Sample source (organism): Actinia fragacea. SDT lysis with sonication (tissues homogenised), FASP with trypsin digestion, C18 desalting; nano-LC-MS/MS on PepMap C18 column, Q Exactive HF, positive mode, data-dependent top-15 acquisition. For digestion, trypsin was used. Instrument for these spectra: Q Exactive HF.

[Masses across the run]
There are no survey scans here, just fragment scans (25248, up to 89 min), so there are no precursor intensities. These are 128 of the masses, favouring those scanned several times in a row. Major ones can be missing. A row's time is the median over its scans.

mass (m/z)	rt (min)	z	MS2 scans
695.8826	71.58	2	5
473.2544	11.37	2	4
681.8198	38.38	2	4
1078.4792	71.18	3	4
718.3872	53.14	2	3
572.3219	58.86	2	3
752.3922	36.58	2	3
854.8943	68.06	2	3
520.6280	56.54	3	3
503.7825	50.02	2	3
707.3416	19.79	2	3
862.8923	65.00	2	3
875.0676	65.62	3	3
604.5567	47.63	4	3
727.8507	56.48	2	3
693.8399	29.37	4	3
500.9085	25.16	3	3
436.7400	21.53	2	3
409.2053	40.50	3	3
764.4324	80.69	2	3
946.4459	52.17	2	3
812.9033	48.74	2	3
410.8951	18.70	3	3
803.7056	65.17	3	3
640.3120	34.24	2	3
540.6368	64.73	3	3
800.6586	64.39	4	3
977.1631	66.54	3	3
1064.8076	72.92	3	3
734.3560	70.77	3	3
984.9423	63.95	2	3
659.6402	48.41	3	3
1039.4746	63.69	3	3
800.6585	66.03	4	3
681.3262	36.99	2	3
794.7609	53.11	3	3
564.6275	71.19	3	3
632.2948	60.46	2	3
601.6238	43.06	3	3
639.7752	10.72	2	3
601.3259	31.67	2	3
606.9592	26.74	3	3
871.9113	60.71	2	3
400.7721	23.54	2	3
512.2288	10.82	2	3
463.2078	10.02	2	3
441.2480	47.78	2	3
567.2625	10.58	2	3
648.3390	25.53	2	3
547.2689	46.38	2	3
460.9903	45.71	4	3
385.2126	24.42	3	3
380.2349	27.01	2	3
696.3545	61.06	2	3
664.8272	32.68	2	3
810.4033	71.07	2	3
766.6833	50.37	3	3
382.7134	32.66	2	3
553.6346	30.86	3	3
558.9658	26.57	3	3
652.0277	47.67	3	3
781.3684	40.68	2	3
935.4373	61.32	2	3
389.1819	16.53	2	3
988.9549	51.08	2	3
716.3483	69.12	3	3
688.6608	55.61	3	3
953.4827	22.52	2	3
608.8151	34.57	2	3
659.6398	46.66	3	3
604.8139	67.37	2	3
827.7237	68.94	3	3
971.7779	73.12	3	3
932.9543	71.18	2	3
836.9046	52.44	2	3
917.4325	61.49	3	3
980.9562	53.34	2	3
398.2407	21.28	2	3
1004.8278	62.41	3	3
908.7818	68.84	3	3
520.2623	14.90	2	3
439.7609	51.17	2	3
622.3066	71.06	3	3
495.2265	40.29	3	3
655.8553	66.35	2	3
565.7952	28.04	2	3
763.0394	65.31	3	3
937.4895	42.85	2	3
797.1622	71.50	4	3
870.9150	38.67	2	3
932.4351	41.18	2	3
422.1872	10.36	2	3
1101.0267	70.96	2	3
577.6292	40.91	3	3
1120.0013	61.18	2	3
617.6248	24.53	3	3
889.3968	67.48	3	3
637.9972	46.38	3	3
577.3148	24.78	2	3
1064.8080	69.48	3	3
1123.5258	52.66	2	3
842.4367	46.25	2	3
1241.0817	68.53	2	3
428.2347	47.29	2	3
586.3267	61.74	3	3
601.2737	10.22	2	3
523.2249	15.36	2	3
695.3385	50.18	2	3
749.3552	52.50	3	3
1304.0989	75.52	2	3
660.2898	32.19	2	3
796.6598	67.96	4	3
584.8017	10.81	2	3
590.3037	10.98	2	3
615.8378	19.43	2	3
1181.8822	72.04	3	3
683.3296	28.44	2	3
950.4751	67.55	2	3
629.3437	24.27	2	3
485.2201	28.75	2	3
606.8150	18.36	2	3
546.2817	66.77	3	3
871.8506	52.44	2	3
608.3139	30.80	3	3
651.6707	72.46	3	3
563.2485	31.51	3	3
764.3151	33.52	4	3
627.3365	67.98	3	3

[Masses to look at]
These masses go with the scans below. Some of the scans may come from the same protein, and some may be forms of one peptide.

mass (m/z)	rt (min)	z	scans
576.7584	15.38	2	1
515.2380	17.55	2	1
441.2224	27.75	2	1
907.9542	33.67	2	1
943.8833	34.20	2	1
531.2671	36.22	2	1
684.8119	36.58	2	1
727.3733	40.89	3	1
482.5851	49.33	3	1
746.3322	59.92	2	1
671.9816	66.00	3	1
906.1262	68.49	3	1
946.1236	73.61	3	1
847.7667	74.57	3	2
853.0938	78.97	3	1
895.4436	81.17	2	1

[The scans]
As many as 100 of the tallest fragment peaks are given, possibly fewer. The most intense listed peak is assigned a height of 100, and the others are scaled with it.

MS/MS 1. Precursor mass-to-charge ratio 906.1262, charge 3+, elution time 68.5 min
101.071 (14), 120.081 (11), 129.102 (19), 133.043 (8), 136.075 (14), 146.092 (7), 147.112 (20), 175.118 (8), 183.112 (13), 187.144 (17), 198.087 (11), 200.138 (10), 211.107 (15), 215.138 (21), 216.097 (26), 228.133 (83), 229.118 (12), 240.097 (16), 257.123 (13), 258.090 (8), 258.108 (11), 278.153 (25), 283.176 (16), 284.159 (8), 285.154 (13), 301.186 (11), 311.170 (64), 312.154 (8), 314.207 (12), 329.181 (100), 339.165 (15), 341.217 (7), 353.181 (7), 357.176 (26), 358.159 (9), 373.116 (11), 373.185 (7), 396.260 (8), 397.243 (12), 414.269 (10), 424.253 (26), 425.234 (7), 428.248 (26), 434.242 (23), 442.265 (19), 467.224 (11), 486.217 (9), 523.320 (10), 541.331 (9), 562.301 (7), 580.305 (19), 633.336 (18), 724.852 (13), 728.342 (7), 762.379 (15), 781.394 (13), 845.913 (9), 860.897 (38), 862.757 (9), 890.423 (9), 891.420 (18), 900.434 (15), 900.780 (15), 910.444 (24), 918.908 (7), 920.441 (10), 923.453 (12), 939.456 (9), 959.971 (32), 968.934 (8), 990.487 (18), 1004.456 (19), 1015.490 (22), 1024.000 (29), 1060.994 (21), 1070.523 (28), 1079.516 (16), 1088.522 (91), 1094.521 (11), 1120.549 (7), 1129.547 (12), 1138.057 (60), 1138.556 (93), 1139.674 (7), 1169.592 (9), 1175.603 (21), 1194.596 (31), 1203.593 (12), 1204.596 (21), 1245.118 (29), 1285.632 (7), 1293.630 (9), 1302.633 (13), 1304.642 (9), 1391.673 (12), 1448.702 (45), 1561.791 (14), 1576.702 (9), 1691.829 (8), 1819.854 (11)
Matched peaks: {"101.071": "imm. Q", "129.102": "y1-H2O", "147.112": "y1", "187.144": "internal TL-CO", "198.087": "internal NT-H2O", "200.138": "a2", "211.107": "b2-NH3", "215.138": "internal TL", "216.097": "internal NT", "228.133": "b2", "229.118": "internal VE", "240.097": "internal EQ-H2O", "257.123": "internal AQG", "258.108": "internal EQ", "278.153": "y2", "285.154": "internal QGV", "301.186": "a3", "311.170": "b3-H2O", "312.154": "b3-NH3", "314.207": "internal TLV", "329.181": "b3", "339.165": "internal VEQ-H2O", "357.176": "internal VEQ", "358.159": "internal VEE", "414.269": "a4", "424.253": "b4-H2O", "425.234": "b4-NH3", "428.248": "internal NTLV", "434.242": "y4", "442.265": "b4", "486.217": "internal EQVE", "523.320": "b5-H2O", "541.331": "b5", "562.301": "y5", "633.336": "y6", "724.852": "y14 2+", "762.379": "y7", "781.394": "y15 2+", "845.913": "y16 2+", "891.420": "y8", "910.444": "y17 2+", "959.971": "y18 2+", "990.487": "y9", "1015.490": "y19-NH3 2+", "1024.000": "y19 2+", "1079.516": "y20-H2O 2+", "1088.522": "y20 2+", "1129.547": "y21-NH3 2+", "1138.057": "y21 2+", "1138.556": "b10-NH3", "1175.603": "y11", "1194.596": "y22 2+", "1245.118": "y23 2+", "1285.632": "b24 2+", "1293.630": "y24-NH3 2+", "1304.642": "y12", "1391.673": "y13", "1448.702": "y14", "1561.791": "y15", "1819.854": "y17"}
Assignment: INTLVEQVEELGSEGKVEEAQGVMK
Estimated probability: 99%
Close rivals: none close
From: Luc7-like protein 3 isoform X1 (LOC116307451, A0A6P8J1T6, Actinia tenebrosa)

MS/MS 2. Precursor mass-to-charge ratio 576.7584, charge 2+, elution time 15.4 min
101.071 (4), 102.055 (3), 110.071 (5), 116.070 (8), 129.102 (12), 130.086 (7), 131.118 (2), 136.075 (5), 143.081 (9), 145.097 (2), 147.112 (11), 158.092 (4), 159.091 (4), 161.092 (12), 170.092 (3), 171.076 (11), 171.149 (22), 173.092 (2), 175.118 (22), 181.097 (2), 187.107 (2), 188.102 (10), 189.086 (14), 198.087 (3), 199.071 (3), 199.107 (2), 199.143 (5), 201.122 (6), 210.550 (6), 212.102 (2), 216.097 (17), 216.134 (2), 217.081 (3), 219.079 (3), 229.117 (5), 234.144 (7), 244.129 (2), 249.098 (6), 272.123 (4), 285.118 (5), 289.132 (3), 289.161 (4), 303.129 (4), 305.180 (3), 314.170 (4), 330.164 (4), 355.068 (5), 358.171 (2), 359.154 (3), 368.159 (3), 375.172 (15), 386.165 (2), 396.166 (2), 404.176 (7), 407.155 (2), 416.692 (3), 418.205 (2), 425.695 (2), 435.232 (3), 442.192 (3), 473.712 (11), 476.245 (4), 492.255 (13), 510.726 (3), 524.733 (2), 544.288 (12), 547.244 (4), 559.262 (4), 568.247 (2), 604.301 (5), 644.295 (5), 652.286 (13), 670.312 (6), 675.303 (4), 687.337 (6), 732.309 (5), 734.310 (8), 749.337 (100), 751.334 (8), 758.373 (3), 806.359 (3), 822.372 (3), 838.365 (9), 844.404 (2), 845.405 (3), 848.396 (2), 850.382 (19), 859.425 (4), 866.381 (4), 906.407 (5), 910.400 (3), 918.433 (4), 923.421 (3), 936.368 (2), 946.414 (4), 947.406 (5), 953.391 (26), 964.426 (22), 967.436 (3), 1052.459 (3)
Matched peaks: {"136.075": "imm. Y", "158.092": "y1-NH3", "161.092": "a2", "171.076": "b2-H2O", "175.118": "y1", "181.097": "internal TP-H2O", "188.102": "internal TN-CO", "189.086": "b2", "198.087": "internal TN-H2O", "199.107": "internal TP", "216.097": "internal TN", "285.118": "b3-H2O", "303.129": "b3", "375.172": "y6 2+", "386.165": "b4-H2O", "404.176": "b4", "416.692": "y7-H2O 2+", "418.205": "y3-NH3", "425.695": "y7 2+", "435.232": "y3", "473.712": "y8-H2O 2+", "492.255": "y4", "524.733": "y9-NH3 2+", "568.247": "precursor-NH3 2+", "652.286": "y5", "732.309": "y6-NH3", "749.337": "y6", "850.382": "y7", "946.414": "y8-H2O", "947.406": "y8-NH3", "964.426": "y8"}
Assignment: STNTPC(cam)GPYR
Estimated probability: 99%
Close rivals: none close
From: Uncharacterized protein LOC116297541 (LOC116297541, A0A6P8I287, Actinia tenebrosa)

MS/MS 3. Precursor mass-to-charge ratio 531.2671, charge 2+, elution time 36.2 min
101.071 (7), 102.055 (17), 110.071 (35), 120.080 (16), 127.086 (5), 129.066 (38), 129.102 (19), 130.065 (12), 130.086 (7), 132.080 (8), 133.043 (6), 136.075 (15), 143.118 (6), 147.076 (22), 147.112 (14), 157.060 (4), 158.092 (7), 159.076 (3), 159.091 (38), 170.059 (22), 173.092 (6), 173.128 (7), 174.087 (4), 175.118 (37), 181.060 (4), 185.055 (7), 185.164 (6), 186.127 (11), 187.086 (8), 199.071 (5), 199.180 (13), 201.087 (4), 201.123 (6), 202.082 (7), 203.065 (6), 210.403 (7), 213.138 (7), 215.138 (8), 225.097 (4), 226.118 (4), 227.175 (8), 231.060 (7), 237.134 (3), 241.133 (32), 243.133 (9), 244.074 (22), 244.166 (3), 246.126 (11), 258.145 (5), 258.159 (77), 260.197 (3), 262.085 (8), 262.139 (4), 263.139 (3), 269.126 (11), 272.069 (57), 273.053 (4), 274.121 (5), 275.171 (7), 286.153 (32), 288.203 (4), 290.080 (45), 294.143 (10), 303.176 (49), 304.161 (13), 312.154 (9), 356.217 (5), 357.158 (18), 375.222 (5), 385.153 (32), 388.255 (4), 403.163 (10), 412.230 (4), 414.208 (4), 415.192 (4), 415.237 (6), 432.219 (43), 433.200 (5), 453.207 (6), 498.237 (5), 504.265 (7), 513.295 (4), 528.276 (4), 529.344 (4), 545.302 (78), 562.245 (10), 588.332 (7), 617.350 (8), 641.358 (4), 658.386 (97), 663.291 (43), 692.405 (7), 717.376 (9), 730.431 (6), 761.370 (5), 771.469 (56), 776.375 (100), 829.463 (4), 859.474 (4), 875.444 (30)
Matched peaks: {"102.055": "imm. E", "158.092": "y1-NH3", "159.091": "imm. W", "175.118": "y1", "258.159": "a2", "286.153": "b2", "304.161": "y2", "415.192": "y3-H2O", "433.200": "y3", "562.245": "y4", "663.291": "y5", "776.375": "y6", "875.444": "y7"}
Assignment: WVITEEER
Estimated probability: 99%
Close rivals: none close
From: Trichohyalin-like isoform X1 (LOC116302381, A0A6P8IMA5, Actinia tenebrosa)

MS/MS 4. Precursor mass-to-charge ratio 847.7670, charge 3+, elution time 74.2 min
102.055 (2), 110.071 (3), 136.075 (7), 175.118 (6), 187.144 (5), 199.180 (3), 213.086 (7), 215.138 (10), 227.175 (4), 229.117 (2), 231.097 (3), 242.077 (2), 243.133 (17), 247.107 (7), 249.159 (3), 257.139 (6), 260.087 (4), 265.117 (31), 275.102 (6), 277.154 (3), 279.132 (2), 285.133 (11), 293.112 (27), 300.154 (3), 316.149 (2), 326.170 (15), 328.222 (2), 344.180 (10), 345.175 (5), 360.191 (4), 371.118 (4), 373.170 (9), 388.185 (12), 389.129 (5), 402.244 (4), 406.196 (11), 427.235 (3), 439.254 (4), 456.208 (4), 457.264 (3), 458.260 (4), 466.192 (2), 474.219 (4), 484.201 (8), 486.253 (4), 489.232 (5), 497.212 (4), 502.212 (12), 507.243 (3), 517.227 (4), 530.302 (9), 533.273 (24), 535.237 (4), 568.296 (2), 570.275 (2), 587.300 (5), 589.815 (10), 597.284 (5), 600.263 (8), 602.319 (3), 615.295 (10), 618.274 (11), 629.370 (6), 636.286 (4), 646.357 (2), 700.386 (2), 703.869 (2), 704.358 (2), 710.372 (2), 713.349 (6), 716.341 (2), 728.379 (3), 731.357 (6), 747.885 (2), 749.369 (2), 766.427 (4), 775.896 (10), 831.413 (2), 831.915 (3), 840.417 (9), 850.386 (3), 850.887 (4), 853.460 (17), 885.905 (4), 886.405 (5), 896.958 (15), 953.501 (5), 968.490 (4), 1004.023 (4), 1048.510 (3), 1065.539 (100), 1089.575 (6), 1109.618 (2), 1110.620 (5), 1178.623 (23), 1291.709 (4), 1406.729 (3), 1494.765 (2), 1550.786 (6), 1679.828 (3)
Matched peaks: {"102.055": "a1", "110.071": "imm. H", "136.075": "imm. Y", "175.118": "y1", "187.144": "internal TI-CO", "199.180": "internal IL-CO", "213.086": "internal PD", "215.138": "internal TI", "227.175": "internal IL", "229.117": "internal DI", "231.097": "internal ET", "242.077": "internal GSD-H2O", "243.133": "internal LE", "249.159": "internal YL-CO", "257.139": "y4-NH3 2+", "260.087": "internal GSD", "265.117": "a2", "275.102": "b2-H2O", "277.154": "internal YL", "293.112": "b2", "300.154": "internal LEG", "316.149": "internal SDI", "326.170": "internal LPD", "328.222": "internal TIL", "344.180": "internal LET", "373.170": "internal GSDI", "388.185": "b3-H2O", "389.129": "internal EGSD", "402.244": "y3", "406.196": "b3", "427.235": "y7 2+", "439.254": "internal DILP", "457.264": "internal LETI", "507.243": "a4", "517.227": "b4-H2O", "530.302": "y4", "533.273": "y9 2+", "535.237": "b4", "589.815": "y10 2+", "618.274": "b5-H2O", "629.370": "y5", "636.286": "b5", "646.357": "y11 2+", "703.869": "y12 2+", "731.357": "b6-H2O", "749.369": "b6", "766.427": "y6", "775.896": "y14 2+", "831.413": "y15-H2O 2+", "831.915": "y15-H2O 2+ isotope", "840.417": "y15 2+", "853.460": "y7", "896.958": "y16 2+", "953.501": "y17 2+", "968.490": "y8", "1004.023": "y18 2+", "1048.510": "b9", "1065.539": "y9", "1178.623": "y10", "1291.709": "y11", "1406.729": "y12", "1550.786": "y14", "1679.828": "y15"}
Assignment: EYLETILEGSDILPDSHVQNLR
Estimated probability: 99%
Close rivals: none close
From: gamma-glutamylcyclotransferase (LOC116287196, A0A6P8H2P5, Actinia tenebrosa)

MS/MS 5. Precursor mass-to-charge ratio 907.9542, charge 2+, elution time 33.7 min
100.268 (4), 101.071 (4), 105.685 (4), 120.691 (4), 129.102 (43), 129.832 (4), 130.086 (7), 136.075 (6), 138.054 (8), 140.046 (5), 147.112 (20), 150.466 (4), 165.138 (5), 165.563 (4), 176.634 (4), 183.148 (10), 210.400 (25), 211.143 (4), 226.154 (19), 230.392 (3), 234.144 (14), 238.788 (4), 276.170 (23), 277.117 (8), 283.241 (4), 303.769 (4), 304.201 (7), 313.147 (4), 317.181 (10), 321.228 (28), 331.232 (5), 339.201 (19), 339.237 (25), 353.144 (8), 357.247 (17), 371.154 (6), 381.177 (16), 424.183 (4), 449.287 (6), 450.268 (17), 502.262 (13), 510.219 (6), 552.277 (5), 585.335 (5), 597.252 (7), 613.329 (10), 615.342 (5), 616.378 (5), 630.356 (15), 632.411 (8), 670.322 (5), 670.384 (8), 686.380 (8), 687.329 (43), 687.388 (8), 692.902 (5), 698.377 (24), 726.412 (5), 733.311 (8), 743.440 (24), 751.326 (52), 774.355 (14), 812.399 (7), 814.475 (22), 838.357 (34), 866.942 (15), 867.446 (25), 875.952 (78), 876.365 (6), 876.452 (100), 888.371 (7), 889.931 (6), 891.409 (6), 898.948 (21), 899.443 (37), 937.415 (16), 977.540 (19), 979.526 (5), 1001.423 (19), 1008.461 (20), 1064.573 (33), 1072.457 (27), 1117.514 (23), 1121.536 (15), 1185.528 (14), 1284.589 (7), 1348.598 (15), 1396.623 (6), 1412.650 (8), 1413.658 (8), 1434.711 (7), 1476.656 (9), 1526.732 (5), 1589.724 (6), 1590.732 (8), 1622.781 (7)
Matched peaks: {"101.071": "imm. Q", "129.102": "y1-H2O", "130.086": "y1-NH3", "136.075": "imm. Y", "147.112": "y1", "183.148": "internal PI-CO", "211.143": "internal PI", "226.154": "b2", "234.144": "y2", "317.181": "y3-CH4SO", "321.228": "b3-H2O", "339.201": "internal PIQ", "339.237": "b3", "371.154": "internal PGSQ(deam)", "381.177": "y3", "449.287": "b4-H2O", "450.268": "b4-NH3", "502.262": "internal PIQY", "510.219": "y4", "597.252": "y5", "613.329": "b5-NH3", "615.342": "internal PIQYL", "630.356": "b5", "686.380": "internal PIQYLA", "687.329": "y7-CH4SO", "726.412": "b6-NH3", "733.311": "y7-H2O", "743.440": "b6", "751.326": "y7", "774.355": "y8-CH4SO", "814.475": "b7", "838.357": "y8", "875.952": "precursor-CH4SO 2+", "876.452": "precursor-CH4SO 2+ isotope", "898.948": "precursor-H2O 2+", "899.443": "precursor-NH3 2+", "937.415": "y9-CH4SO", "977.540": "b8", "1001.423": "y9", "1008.461": "y10-CH4SO", "1064.573": "b9", "1072.457": "y10", "1121.536": "y11-CH4SO", "1185.528": "y11", "1348.598": "y12", "1434.711": "b13", "1476.656": "y13", "1589.724": "y14", "1590.732": "y14 isotope"}
Assignment: KPIQYLAYSPGSQ(deam)M(ox)SK
Estimated probability: 99%
Close rivals: none close
From: Uncharacterized protein LOC116297541 (LOC116297541, A0A6P8I287, Actinia tenebrosa)

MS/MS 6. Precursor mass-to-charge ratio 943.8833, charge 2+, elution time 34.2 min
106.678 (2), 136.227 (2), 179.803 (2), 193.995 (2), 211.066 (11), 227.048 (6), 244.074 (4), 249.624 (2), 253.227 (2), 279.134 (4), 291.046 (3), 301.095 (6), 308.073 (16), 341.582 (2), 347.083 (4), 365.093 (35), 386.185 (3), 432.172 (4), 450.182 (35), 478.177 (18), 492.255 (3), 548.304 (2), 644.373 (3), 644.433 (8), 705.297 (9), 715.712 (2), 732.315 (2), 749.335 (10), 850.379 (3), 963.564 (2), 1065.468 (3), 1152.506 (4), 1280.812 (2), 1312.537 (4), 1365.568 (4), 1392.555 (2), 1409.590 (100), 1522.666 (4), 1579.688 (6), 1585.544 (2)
Against scan 2, the neutral mass is about 734.25 Da heavier. Shared peaks include that scan's y4, y6 and y7.
Matched peaks: {"244.074": "b2-CH4SO", "301.095": "b3-CH4SO", "308.073": "b2", "347.083": "b3-H2O", "365.093": "b3", "450.182": "a4", "478.177": "b4", "492.255": "y4", "705.297": "y12 2+", "732.315": "y6-NH3", "749.335": "y6", "850.379": "y7", "1065.468": "y9", "1152.506": "y10", "1312.537": "y11", "1392.555": "y12-NH3", "1409.590": "y12", "1522.666": "y13", "1579.688": "y14"}
Assignment: C(cam)M(ox)GIPC(cam)STNTPC(cam)GPYR
Estimated probability: 99%
Close rivals: none close
From: Uncharacterized protein LOC116297541 (LOC116297541, A0A6P8I287, Actinia tenebrosa)

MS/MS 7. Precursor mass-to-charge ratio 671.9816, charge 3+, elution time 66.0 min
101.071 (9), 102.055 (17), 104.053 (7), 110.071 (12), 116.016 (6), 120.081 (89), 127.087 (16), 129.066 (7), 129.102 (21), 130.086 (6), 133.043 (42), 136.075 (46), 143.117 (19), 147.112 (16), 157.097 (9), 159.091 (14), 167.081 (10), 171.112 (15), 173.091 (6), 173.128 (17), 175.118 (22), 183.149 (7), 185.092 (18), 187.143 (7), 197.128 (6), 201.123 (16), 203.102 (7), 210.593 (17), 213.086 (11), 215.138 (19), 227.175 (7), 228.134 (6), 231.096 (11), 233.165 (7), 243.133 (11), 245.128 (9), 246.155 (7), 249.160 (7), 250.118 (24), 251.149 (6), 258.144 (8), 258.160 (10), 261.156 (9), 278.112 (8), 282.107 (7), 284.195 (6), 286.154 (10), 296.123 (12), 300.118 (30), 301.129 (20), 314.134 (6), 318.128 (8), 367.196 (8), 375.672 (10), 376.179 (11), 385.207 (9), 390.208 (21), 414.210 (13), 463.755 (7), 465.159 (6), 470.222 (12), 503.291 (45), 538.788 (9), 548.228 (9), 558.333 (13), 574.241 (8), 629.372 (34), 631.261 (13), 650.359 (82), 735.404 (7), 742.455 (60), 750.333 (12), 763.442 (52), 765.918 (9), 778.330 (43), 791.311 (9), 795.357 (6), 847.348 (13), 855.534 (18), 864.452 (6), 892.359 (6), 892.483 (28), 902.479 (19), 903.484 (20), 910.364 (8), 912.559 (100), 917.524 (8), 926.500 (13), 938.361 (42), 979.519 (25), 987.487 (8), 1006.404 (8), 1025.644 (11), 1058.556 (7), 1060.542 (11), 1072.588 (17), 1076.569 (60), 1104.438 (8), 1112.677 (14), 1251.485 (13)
Matched peaks: {"102.055": "imm. E", "110.071": "imm. H", "120.081": "imm. F", "133.043": "imm. C(cam)", "136.075": "imm. Y", "175.118": "y1", "296.123": "internal PSE-H2O", "301.129": "b2", "314.134": "internal PSE", "390.208": "y3", "414.210": "b3", "503.291": "y4", "538.788": "y9 2+", "574.241": "b4", "631.261": "b5", "650.359": "y5", "750.333": "a6", "763.442": "y6", "778.330": "b6", "892.483": "y7", "910.364": "a7", "938.361": "b7", "979.519": "y8", "1058.556": "y9-H2O", "1076.569": "y9", "1104.438": "b9-H2O", "1251.485": "b10"}
Assignment: YHLC(cam)GFC(cam)PSELFINTR
Estimated probability: 99%
Close rivals: none close
From: Luc7-like protein 3 isoform X1 (LOC116307451, A0A6P8J1T6, Actinia tenebrosa)

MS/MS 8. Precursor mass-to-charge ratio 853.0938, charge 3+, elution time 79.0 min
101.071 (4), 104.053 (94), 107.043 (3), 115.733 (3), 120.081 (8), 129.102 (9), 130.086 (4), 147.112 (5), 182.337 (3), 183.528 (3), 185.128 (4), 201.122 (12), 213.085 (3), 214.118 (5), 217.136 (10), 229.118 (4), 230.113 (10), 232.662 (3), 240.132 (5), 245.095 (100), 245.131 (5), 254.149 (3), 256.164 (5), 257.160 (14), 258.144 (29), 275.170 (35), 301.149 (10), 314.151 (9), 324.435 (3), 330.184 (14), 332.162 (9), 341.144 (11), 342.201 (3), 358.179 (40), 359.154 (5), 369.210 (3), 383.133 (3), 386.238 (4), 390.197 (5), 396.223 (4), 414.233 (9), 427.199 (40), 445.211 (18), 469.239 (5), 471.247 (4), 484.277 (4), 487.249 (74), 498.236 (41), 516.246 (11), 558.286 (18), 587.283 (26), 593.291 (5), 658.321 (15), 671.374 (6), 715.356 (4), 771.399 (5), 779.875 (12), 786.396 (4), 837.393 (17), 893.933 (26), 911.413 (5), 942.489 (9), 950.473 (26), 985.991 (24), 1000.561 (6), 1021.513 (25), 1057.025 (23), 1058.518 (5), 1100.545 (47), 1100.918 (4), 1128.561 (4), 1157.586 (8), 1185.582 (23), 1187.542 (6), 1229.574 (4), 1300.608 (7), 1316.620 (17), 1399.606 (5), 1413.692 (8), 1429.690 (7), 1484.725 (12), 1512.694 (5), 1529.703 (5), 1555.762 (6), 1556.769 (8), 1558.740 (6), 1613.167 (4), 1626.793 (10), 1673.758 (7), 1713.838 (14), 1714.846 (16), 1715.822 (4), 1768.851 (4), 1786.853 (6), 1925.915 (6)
Matched peaks: {"101.071": "imm. Q", "104.053": "imm. M", "129.102": "y1-H2O", "130.086": "y1-NH3", "147.112": "y1", "185.128": "internal AL", "201.122": "internal LS", "213.085": "internal PD", "214.118": "internal AAA", "217.136": "internal ML-CO", "229.118": "internal LD", "230.113": "internal SAA", "245.095": "b2", "245.131": "internal ML", "256.164": "internal AAL", "257.160": "y2-H2O", "258.144": "y2-NH3", "275.170": "y2", "301.149": "internal SAAA", "314.151": "internal MLS-H2O", "330.184": "a3", "332.162": "internal MLS", "341.144": "internal PDQ", "342.201": "internal LLD", "358.179": "b3", "390.197": "y3", "427.199": "b4-H2O", "445.211": "b4", "469.239": "y4-H2O", "471.247": "internal LLDE", "487.249": "y4", "498.236": "b5-H2O", "516.246": "b5", "558.286": "y5", "587.283": "b6", "593.291": "y11 2+", "658.321": "b7", "671.374": "y6", "715.356": "y13 2+", "771.399": "b8", "779.875": "y14 2+", "786.396": "y7", "837.393": "y15 2+", "893.933": "y16 2+", "942.489": "y8", "950.473": "y17 2+", "985.991": "y18 2+", "1021.513": "y19 2+", "1057.025": "y20 2+", "1100.545": "y21 2+", "1128.561": "b11", "1185.582": "y11", "1316.620": "y12", "1429.690": "b14", "1558.740": "y14", "1673.758": "y15", "1768.851": "y16-H2O", "1786.853": "y16"}
Assignment: (ac)-AMLSAAALLDELMGADRDLAPDQK
Estimated probability: 99%
Close rivals: none close
From: Luc7-like protein 3 isoform X1 (LOC116307451, A0A6P8J1T6, Actinia tenebrosa)

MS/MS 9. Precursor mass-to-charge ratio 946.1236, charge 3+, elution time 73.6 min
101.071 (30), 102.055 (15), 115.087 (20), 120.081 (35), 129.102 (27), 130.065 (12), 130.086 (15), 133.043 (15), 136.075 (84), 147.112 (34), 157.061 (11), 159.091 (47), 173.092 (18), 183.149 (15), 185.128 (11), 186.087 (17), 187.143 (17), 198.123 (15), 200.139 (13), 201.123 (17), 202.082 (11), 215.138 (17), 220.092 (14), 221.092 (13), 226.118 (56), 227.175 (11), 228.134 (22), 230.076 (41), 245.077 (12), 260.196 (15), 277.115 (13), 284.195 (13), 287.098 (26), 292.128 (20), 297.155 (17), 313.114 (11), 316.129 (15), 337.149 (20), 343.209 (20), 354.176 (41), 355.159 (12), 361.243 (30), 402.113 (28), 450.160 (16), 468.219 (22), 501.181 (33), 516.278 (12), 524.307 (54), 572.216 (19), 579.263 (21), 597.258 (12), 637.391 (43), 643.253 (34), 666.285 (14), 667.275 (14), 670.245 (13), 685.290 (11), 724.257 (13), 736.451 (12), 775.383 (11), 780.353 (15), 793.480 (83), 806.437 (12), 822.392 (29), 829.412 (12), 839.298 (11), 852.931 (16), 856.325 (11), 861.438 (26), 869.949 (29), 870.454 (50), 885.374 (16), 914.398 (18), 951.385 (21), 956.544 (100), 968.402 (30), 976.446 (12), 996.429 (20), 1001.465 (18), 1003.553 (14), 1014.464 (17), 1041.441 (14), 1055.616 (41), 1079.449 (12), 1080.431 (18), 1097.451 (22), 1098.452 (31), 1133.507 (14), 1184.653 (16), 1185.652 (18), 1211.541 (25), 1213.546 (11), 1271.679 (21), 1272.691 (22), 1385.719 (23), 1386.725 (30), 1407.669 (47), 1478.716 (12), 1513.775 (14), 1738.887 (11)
Matched peaks: {"101.071": "imm. Q", "102.055": "imm. E", "129.102": "y1-H2O", "130.086": "y1-NH3", "136.075": "imm. Y", "147.112": "y1", "202.082": "a2", "230.076": "b2", "260.196": "y2", "287.098": "b3", "292.128": "internal GYA", "337.149": "internal EPQ-H2O", "355.159": "internal EPQ", "361.243": "y3", "450.160": "b4", "524.307": "y4", "637.391": "y5", "670.245": "b6", "724.257": "b7-NH3", "793.480": "y7", "861.438": "y15-H2O 2+", "951.385": "b9-NH3", "956.544": "y8", "968.402": "b9", "1055.616": "y9", "1079.449": "b10-H2O", "1080.431": "b10-NH3", "1097.451": "b10", "1184.653": "y10", "1185.652": "y10 isotope", "1271.679": "y11", "1272.691": "y11 isotope", "1385.719": "y12", "1386.725": "y12 isotope"}
Assignment: NDGYGYANIEPQENSEVYGVLYTIK
Estimated probability: 90%
Close rivals: none close
From: a variant or close relative of gamma-glutamylcyclotransferase (LOC116287196, A0A6P8H2P5, Actinia tenebrosa)

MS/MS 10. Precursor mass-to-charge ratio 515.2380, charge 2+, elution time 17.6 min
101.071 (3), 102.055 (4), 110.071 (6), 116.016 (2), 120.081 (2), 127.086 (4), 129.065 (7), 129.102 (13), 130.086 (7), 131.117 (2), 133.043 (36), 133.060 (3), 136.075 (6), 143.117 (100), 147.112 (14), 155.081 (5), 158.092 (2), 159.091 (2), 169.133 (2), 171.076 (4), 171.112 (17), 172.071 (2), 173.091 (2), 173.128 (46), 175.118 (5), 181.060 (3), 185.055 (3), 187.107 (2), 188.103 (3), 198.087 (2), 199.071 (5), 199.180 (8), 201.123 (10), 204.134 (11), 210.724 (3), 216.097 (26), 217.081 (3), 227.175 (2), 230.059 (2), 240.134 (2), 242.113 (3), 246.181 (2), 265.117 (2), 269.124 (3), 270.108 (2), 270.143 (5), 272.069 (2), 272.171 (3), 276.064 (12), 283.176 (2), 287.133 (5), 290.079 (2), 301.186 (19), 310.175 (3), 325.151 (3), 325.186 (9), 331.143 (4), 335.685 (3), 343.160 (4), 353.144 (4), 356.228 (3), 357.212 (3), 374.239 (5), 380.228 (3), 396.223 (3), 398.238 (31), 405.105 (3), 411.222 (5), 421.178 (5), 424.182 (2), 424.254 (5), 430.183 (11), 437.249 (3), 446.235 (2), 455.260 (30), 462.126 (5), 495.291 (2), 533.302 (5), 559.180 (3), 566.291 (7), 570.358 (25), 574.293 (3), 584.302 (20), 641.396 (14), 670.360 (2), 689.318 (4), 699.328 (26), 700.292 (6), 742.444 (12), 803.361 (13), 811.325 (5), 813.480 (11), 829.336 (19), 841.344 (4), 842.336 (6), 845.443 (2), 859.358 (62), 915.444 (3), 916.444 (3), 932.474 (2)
Matched peaks: {"102.055": "imm. E", "127.086": "internal GP-CO", "129.102": "y1-H2O", "130.086": "y1-NH3", "133.043": "imm. C(cam)", "143.117": "a2", "147.112": "y1", "155.081": "internal GP", "171.112": "b2", "187.107": "y2-NH3", "204.134": "y2", "276.064": "internal C(cam)D", "283.176": "y3-H2O", "301.186": "y3", "331.143": "b3", "380.228": "y4-H2O", "398.238": "y4", "405.105": "internal C(cam)DE", "421.178": "y8-H2O 2+", "430.183": "y8 2+", "455.260": "y5", "462.126": "internal C(cam)DEG", "566.291": "y6-H2O", "584.302": "y6", "699.328": "y7", "841.344": "y8-H2O", "842.336": "y8-NH3", "859.358": "y8"}
Assignment: GIC(cam)DEGPPGK
Estimated probability: 99%
Close rivals: none close
From: Uncharacterized protein LOC116297541 (LOC116297541, A0A6P8I287, Actinia tenebrosa)

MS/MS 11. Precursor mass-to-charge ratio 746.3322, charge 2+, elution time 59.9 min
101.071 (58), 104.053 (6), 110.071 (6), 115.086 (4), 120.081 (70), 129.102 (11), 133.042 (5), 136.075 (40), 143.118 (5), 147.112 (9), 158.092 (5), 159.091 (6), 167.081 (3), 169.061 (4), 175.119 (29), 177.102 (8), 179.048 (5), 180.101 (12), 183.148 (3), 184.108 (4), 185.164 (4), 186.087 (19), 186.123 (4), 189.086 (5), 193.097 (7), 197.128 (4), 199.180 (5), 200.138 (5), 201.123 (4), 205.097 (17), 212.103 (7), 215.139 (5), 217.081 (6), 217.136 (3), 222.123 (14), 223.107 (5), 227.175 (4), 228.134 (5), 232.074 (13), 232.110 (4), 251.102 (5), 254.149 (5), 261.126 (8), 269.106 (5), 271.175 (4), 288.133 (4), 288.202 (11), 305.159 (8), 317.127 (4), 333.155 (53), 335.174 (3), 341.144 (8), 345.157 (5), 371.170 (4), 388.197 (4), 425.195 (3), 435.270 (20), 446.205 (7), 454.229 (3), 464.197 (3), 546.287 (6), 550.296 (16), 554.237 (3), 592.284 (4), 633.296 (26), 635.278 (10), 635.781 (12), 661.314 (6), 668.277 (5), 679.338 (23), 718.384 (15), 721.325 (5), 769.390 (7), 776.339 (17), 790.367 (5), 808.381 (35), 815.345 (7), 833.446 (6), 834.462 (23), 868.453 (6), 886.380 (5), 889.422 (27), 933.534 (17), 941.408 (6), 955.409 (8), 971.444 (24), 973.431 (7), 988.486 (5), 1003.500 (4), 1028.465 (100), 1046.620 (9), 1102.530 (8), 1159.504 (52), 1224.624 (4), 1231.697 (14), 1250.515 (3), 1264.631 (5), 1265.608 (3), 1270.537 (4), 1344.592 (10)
Matched peaks: {"101.071": "imm. Q", "104.053": "imm. M", "120.081": "imm. F", "136.075": "imm. Y", "158.092": "y1-NH3", "175.119": "y1", "177.102": "a2", "186.087": "internal GQ", "205.097": "b2", "271.175": "y2-NH3", "288.202": "y2", "305.159": "a3", "317.127": "internal GQM", "333.155": "b3", "435.270": "y3", "464.197": "b4", "550.296": "y4", "635.278": "y10-H2O 2+", "635.781": "y10-H2O 2+ isotope", "679.338": "y5", "790.367": "y6-H2O", "808.381": "y6", "971.444": "y7", "1028.465": "y8", "1159.504": "y9", "1270.537": "y10-NH3", "1344.592": "y11"}
Assignment: FGQMGYEEDFLR
Estimated probability: 99%
Close rivals: none close
From: Luc7-like protein 3 isoform X1 (LOC116307451, A0A6P8J1T6, Actinia tenebrosa)
Likely co-fragmented peptide: MHGVENFASYNVLDDEELR/3 at m/z 746.68, with b2 269.106, b4 425.195, y4 546.287, b5 554.237, y5 661.314, b6 668.277, y6 776.339, b7 815.345, b8 886.380, y7 889.422, y8 988.486, y9 1102.530, b11 1250.515

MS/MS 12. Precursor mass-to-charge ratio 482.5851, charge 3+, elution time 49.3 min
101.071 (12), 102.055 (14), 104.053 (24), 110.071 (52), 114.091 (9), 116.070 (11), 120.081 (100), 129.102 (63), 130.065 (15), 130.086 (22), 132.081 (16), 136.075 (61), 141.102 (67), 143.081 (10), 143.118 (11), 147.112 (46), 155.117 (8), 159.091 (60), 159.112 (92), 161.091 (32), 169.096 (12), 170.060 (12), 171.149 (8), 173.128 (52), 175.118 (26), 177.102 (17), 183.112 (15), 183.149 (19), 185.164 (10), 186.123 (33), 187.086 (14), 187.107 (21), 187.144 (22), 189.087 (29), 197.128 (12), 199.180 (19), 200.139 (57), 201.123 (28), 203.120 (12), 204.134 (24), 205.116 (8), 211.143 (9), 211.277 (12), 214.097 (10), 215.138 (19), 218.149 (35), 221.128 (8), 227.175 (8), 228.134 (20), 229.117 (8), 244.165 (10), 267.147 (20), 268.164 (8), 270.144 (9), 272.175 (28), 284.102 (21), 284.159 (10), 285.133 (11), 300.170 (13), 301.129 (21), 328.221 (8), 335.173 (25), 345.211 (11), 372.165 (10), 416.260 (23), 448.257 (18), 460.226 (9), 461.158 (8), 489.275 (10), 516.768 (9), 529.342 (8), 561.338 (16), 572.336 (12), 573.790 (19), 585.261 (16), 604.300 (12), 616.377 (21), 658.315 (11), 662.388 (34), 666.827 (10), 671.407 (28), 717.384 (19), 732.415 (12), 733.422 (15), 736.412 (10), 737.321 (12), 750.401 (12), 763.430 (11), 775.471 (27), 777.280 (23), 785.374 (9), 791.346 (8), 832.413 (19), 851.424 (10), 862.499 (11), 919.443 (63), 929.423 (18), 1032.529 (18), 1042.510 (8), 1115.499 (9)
Matched peaks: {"129.102": "y1-H2O", "130.086": "y1-NH3", "147.112": "y1", "159.091": "imm. W", "200.139": "y2-H2O", "201.123": "y2-NH3", "218.149": "y2", "272.175": "a2", "300.170": "b2", "460.226": "y8 2+", "489.275": "y4", "516.768": "y9 2+", "573.790": "y10 2+", "604.300": "y5", "658.315": "y11-NH3 2+", "666.827": "y11 2+", "717.384": "y6", "832.413": "y7", "919.443": "y8", "1032.529": "y9"}
Assignment: IWNLSDIDRDAK
Estimated probability: 99%
Close rivals: none close
From: Trichohyalin-like isoform X1 (LOC116302381, A0A6P8IMA5, Actinia tenebrosa)
Likely co-fragmented peptide: TSLTILMGK/2 at m/z 482.28, with b2 189.087, y2 204.134, y3 335.173, y4 448.257, y5 561.338, y6 662.388, y7 775.471, y8 862.499

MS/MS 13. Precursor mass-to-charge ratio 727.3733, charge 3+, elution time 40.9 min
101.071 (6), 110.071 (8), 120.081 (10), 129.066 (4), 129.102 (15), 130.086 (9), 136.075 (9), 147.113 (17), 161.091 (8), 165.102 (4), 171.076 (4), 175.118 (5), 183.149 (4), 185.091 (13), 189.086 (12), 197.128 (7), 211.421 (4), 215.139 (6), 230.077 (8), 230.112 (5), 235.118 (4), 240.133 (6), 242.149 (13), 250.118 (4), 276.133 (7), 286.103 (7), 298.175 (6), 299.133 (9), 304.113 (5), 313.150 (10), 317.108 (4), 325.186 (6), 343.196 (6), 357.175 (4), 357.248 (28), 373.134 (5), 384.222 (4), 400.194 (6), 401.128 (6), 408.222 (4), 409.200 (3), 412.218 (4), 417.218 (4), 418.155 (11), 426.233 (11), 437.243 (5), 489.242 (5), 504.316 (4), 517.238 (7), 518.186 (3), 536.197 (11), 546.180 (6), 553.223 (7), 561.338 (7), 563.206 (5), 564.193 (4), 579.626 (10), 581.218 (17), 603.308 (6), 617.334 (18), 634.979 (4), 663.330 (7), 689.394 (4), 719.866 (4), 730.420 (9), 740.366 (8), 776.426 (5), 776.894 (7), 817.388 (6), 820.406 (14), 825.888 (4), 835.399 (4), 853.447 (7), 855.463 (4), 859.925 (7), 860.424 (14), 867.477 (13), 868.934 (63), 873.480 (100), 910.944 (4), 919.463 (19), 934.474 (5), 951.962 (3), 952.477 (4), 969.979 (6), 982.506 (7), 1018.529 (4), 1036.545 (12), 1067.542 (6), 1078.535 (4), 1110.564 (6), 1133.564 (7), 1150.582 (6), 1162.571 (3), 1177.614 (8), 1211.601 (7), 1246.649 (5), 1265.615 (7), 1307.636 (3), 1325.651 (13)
Matched peaks: {"101.071": "a2", "110.071": "imm. H", "129.066": "b2", "175.118": "y1", "242.149": "b3", "299.133": "internal PSN", "325.186": "b4-H2O", "343.196": "b4", "400.194": "y3-NH3", "412.218": "internal PSNI", "417.218": "y3", "426.233": "b5-H2O", "617.334": "y5", "663.330": "y11 2+", "719.866": "y12 2+", "730.420": "y6", "776.894": "y13 2+", "817.388": "b16-NH3 2+", "820.406": "y14 2+", "855.463": "b9", "859.925": "y15-H2O 2+", "860.424": "y15-NH3 2+", "867.477": "y7", "868.934": "y15 2+", "910.944": "y16-NH3 2+", "919.463": "y16 2+", "952.477": "b10-NH3", "969.979": "y17 2+", "982.506": "y8", "1110.564": "y9", "1211.601": "y10", "1307.636": "y11-H2O", "1325.651": "y11"}
Assignment: GALTTPSNINTQDHLSLNQR
Estimated probability: 99%
Close rivals: none close
From: Isocitrate dehydrogenase [NAD] subunit, mitochondrial (LOC116293735, A0A6P8HMX2, Actinia tenebrosa)

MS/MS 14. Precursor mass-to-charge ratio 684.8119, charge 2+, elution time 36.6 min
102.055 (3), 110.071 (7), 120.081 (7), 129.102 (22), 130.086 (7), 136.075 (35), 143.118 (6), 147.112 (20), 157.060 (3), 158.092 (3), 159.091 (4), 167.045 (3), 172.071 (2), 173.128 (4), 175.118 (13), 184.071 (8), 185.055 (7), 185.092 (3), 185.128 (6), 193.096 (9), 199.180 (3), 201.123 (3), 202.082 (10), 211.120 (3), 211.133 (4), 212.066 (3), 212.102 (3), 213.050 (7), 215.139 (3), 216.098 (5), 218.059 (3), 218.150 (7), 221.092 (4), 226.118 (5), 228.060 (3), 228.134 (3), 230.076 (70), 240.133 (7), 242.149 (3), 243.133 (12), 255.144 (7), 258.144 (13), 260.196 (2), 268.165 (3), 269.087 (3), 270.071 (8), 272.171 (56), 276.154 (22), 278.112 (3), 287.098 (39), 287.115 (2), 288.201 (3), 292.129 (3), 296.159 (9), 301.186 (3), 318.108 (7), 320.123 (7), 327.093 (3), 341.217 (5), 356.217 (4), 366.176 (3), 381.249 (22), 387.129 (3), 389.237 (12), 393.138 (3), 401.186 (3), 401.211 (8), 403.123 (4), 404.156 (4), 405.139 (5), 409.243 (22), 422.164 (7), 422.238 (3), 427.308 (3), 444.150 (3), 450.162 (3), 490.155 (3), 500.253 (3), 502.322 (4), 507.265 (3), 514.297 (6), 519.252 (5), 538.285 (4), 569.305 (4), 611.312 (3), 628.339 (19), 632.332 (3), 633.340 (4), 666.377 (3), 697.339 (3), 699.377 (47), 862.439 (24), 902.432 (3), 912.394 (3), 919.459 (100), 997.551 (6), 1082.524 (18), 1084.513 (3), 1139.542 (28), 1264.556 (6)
Matched peaks: {"102.055": "imm. E", "136.075": "imm. Y", "158.092": "y1-NH3", "175.118": "y1", "193.096": "internal GY-CO", "202.082": "a2", "212.066": "b2-H2O", "213.050": "b2-NH3", "215.139": "internal IE-CO", "221.092": "internal GY", "228.134": "internal NI", "230.076": "b2", "243.133": "internal IE", "255.144": "y2-NH3", "269.087": "b3-H2O", "270.071": "b3-NH3", "272.171": "y2", "278.112": "internal GYG", "287.098": "b3", "292.129": "internal GYA", "393.138": "internal DGYG", "401.211": "y3", "422.164": "a4", "450.162": "b4", "490.155": "b5-NH3", "514.297": "y4", "611.312": "y5-NH3", "628.339": "y5", "699.377": "y6", "862.439": "y7", "902.432": "y8-NH3", "919.459": "y8", "1082.524": "y9", "1139.542": "y10"}
Assignment: NDGYGYANIEPR
Estimated probability: 99%
Close rivals: none close
From: gamma-glutamylcyclotransferase (LOC116287196, A0A6P8H2P5, Actinia tenebrosa)

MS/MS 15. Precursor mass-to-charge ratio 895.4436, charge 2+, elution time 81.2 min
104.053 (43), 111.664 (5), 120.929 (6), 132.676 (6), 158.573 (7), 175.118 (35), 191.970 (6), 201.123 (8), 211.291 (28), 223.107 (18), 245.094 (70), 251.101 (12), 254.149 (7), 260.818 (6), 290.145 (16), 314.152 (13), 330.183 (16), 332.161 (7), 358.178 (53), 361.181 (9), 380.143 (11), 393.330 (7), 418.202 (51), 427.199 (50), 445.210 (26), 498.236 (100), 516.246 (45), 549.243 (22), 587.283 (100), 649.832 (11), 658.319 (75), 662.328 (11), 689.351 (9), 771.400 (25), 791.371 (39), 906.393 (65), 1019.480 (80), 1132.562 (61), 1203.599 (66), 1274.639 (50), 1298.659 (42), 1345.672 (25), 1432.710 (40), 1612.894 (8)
Against scan 8, the neutral mass is about 767.39 Da lighter. Recurring here: that scan's b2, b3, b4, b5, b6, b7 and b8. Shifted by that mass: that scan's y11 to 418.202 (y4 here), y12 to 549.243 (y5 here), y14 to 791.371 (y7 here), y16 to 1019.480 (y9 here).
Matched peaks: {"104.053": "imm. M", "175.118": "y1", "201.123": "internal LS", "245.094": "b2", "290.145": "y2", "314.152": "internal MLS-H2O", "330.183": "a3", "332.161": "internal MLS", "358.178": "b3", "361.181": "y3", "418.202": "y4", "427.199": "b4-H2O", "445.210": "b4", "498.236": "b5-H2O", "516.246": "b5", "549.243": "y5", "587.283": "b6", "658.319": "b7", "662.328": "y6", "771.400": "b8", "791.371": "y7", "906.393": "y8", "1019.480": "y9", "1132.562": "y10", "1203.599": "y11", "1274.639": "y12", "1345.672": "y13", "1432.710": "y14"}
Assignment: (ac)-AMLSAAALLDELMGADR
Estimated probability: 99%
Close rivals: none close
From: Luc7-like protein 3 isoform X1 (LOC116307451, A0A6P8J1T6, Actinia tenebrosa)

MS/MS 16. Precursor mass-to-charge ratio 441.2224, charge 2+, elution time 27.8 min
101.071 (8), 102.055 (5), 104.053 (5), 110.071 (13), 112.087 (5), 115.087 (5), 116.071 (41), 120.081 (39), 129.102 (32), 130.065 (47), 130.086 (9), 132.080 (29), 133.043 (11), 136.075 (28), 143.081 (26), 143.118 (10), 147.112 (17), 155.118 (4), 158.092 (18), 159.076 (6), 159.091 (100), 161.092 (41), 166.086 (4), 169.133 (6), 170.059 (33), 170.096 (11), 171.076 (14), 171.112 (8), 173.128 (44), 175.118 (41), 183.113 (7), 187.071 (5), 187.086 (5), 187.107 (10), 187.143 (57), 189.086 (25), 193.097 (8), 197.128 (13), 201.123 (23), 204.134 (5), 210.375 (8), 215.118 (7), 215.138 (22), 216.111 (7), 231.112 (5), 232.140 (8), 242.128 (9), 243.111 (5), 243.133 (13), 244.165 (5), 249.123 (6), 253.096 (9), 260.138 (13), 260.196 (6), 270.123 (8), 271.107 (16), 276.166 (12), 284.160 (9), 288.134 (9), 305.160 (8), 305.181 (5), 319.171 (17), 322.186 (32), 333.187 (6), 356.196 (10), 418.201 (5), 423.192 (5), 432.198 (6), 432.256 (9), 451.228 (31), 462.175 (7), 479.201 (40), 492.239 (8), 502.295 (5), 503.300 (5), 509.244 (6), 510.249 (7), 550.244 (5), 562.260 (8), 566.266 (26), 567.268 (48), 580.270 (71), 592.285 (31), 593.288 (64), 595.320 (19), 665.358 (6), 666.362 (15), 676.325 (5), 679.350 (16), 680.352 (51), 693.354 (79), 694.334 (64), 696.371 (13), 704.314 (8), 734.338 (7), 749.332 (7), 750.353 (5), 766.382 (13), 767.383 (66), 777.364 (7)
Matched peaks: {"102.055": "imm. E", "112.087": "imm. R-NH3", "120.081": "imm. F", "158.092": "y1-NH3", "161.092": "a2", "171.076": "b2-H2O", "175.118": "y1", "189.086": "b2", "284.160": "b3-H2O", "305.160": "y2-NH3", "322.186": "y2", "451.228": "y3", "562.260": "y4-H2O", "580.270": "y4", "676.325": "y5-NH3", "693.354": "y5"}
Assignment: STLEEFR
Estimated probability: 90%
Close rivals: none close
From: Luc7-like protein 3 isoform X1 (LOC116307451, A0A6P8J1T6, Actinia tenebrosa)
Likely co-fragmented peptide: LSLGNGYR/2 at m/z 440.24, with b2 201.123, y4 509.244, y5 566.266, y6 679.350, y7 766.382

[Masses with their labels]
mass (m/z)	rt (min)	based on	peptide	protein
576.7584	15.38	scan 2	STNTPC(cam)GPYR	Uncharacterized protein LOC116297541 (A0A6P8I287)
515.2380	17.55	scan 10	GIC(cam)DEGPPGK	Uncharacterized protein LOC116297541 (A0A6P8I287)
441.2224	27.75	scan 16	STLEEFR	Luc7-like protein 3 isoform X1 (A0A6P8J1T6)
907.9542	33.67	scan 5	KPIQYLAYSPGSQ(deam)M(ox)SK	Uncharacterized protein LOC116297541 (A0A6P8I287)
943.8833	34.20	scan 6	C(cam)M(ox)GIPC(cam)STNTPC(cam)GPYR	Uncharacterized protein LOC116297541 (A0A6P8I287)
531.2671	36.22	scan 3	WVITEEER	Trichohyalin-like isoform X1 (A0A6P8IMA5)
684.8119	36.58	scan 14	NDGYGYANIEPR	gamma-glutamylcyclotransferase (A0A6P8H2P5)
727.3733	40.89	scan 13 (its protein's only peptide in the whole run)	GALTTPSNINTQDHLSLNQR	Isocitrate dehydrogenase [NAD] subunit, mitochondrial (A0A6P8HMX2) (rests on one peptide)
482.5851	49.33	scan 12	IWNLSDIDRDAK	Trichohyalin-like isoform X1 (A0A6P8IMA5)
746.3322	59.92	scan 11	FGQMGYEEDFLR	Luc7-like protein 3 isoform X1 (A0A6P8J1T6)
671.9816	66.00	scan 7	YHLC(cam)GFC(cam)PSELFINTR	Luc7-like protein 3 isoform X1 (A0A6P8J1T6)
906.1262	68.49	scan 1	INTLVEQVEELGSEGKVEEAQGVMK	Luc7-like protein 3 isoform X1 (A0A6P8J1T6)
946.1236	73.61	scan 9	NDGYGYANIEPQENSEVYGVLYTIK	a variant or close relative of gamma-glutamylcyclotransferase (A0A6P8H2P5)
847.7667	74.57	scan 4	EYLETILEGSDILPDSHVQNLR	gamma-glutamylcyclotransferase (A0A6P8H2P5)
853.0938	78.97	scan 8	(ac)-AMLSAAALLDELMGADRDLAPDQK	Luc7-like protein 3 isoform X1 (A0A6P8J1T6)
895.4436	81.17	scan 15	(ac)-AMLSAAALLDELMGADR	Luc7-like protein 3 isoform X1 (A0A6P8J1T6)

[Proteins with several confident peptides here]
- Scans 1, 7, 8, 11, 15 and 16: 6 peptides of Luc7-like protein 3 isoform X1 (LOC116307451, A0A6P8J1T6, Actinia tenebrosa). These scans cover residues 2-25, 39-54, 78-89, 133-157 and 222-228 of its 370 residues.
- Scans 2, 5, 6 and 10: 4 peptides of Uncharacterized protein LOC116297541 (LOC116297541, A0A6P8I287, Actinia tenebrosa). These scans cover residues 23-32, 68-83 and 222-237 of its 287 residues.
- Scans 3 and 12: 2 peptides of Trichohyalin-like isoform X1 (LOC116302381, A0A6P8IMA5, Actinia tenebrosa). These scans cover residues 7-14 and 152-163 of its 1311 residues.
- Scans 4, 9 and 14: 3 peptides of gamma-glutamylcyclotransferase (LOC116287196, A0A6P8H2P5, Actinia tenebrosa) or of its close relatives.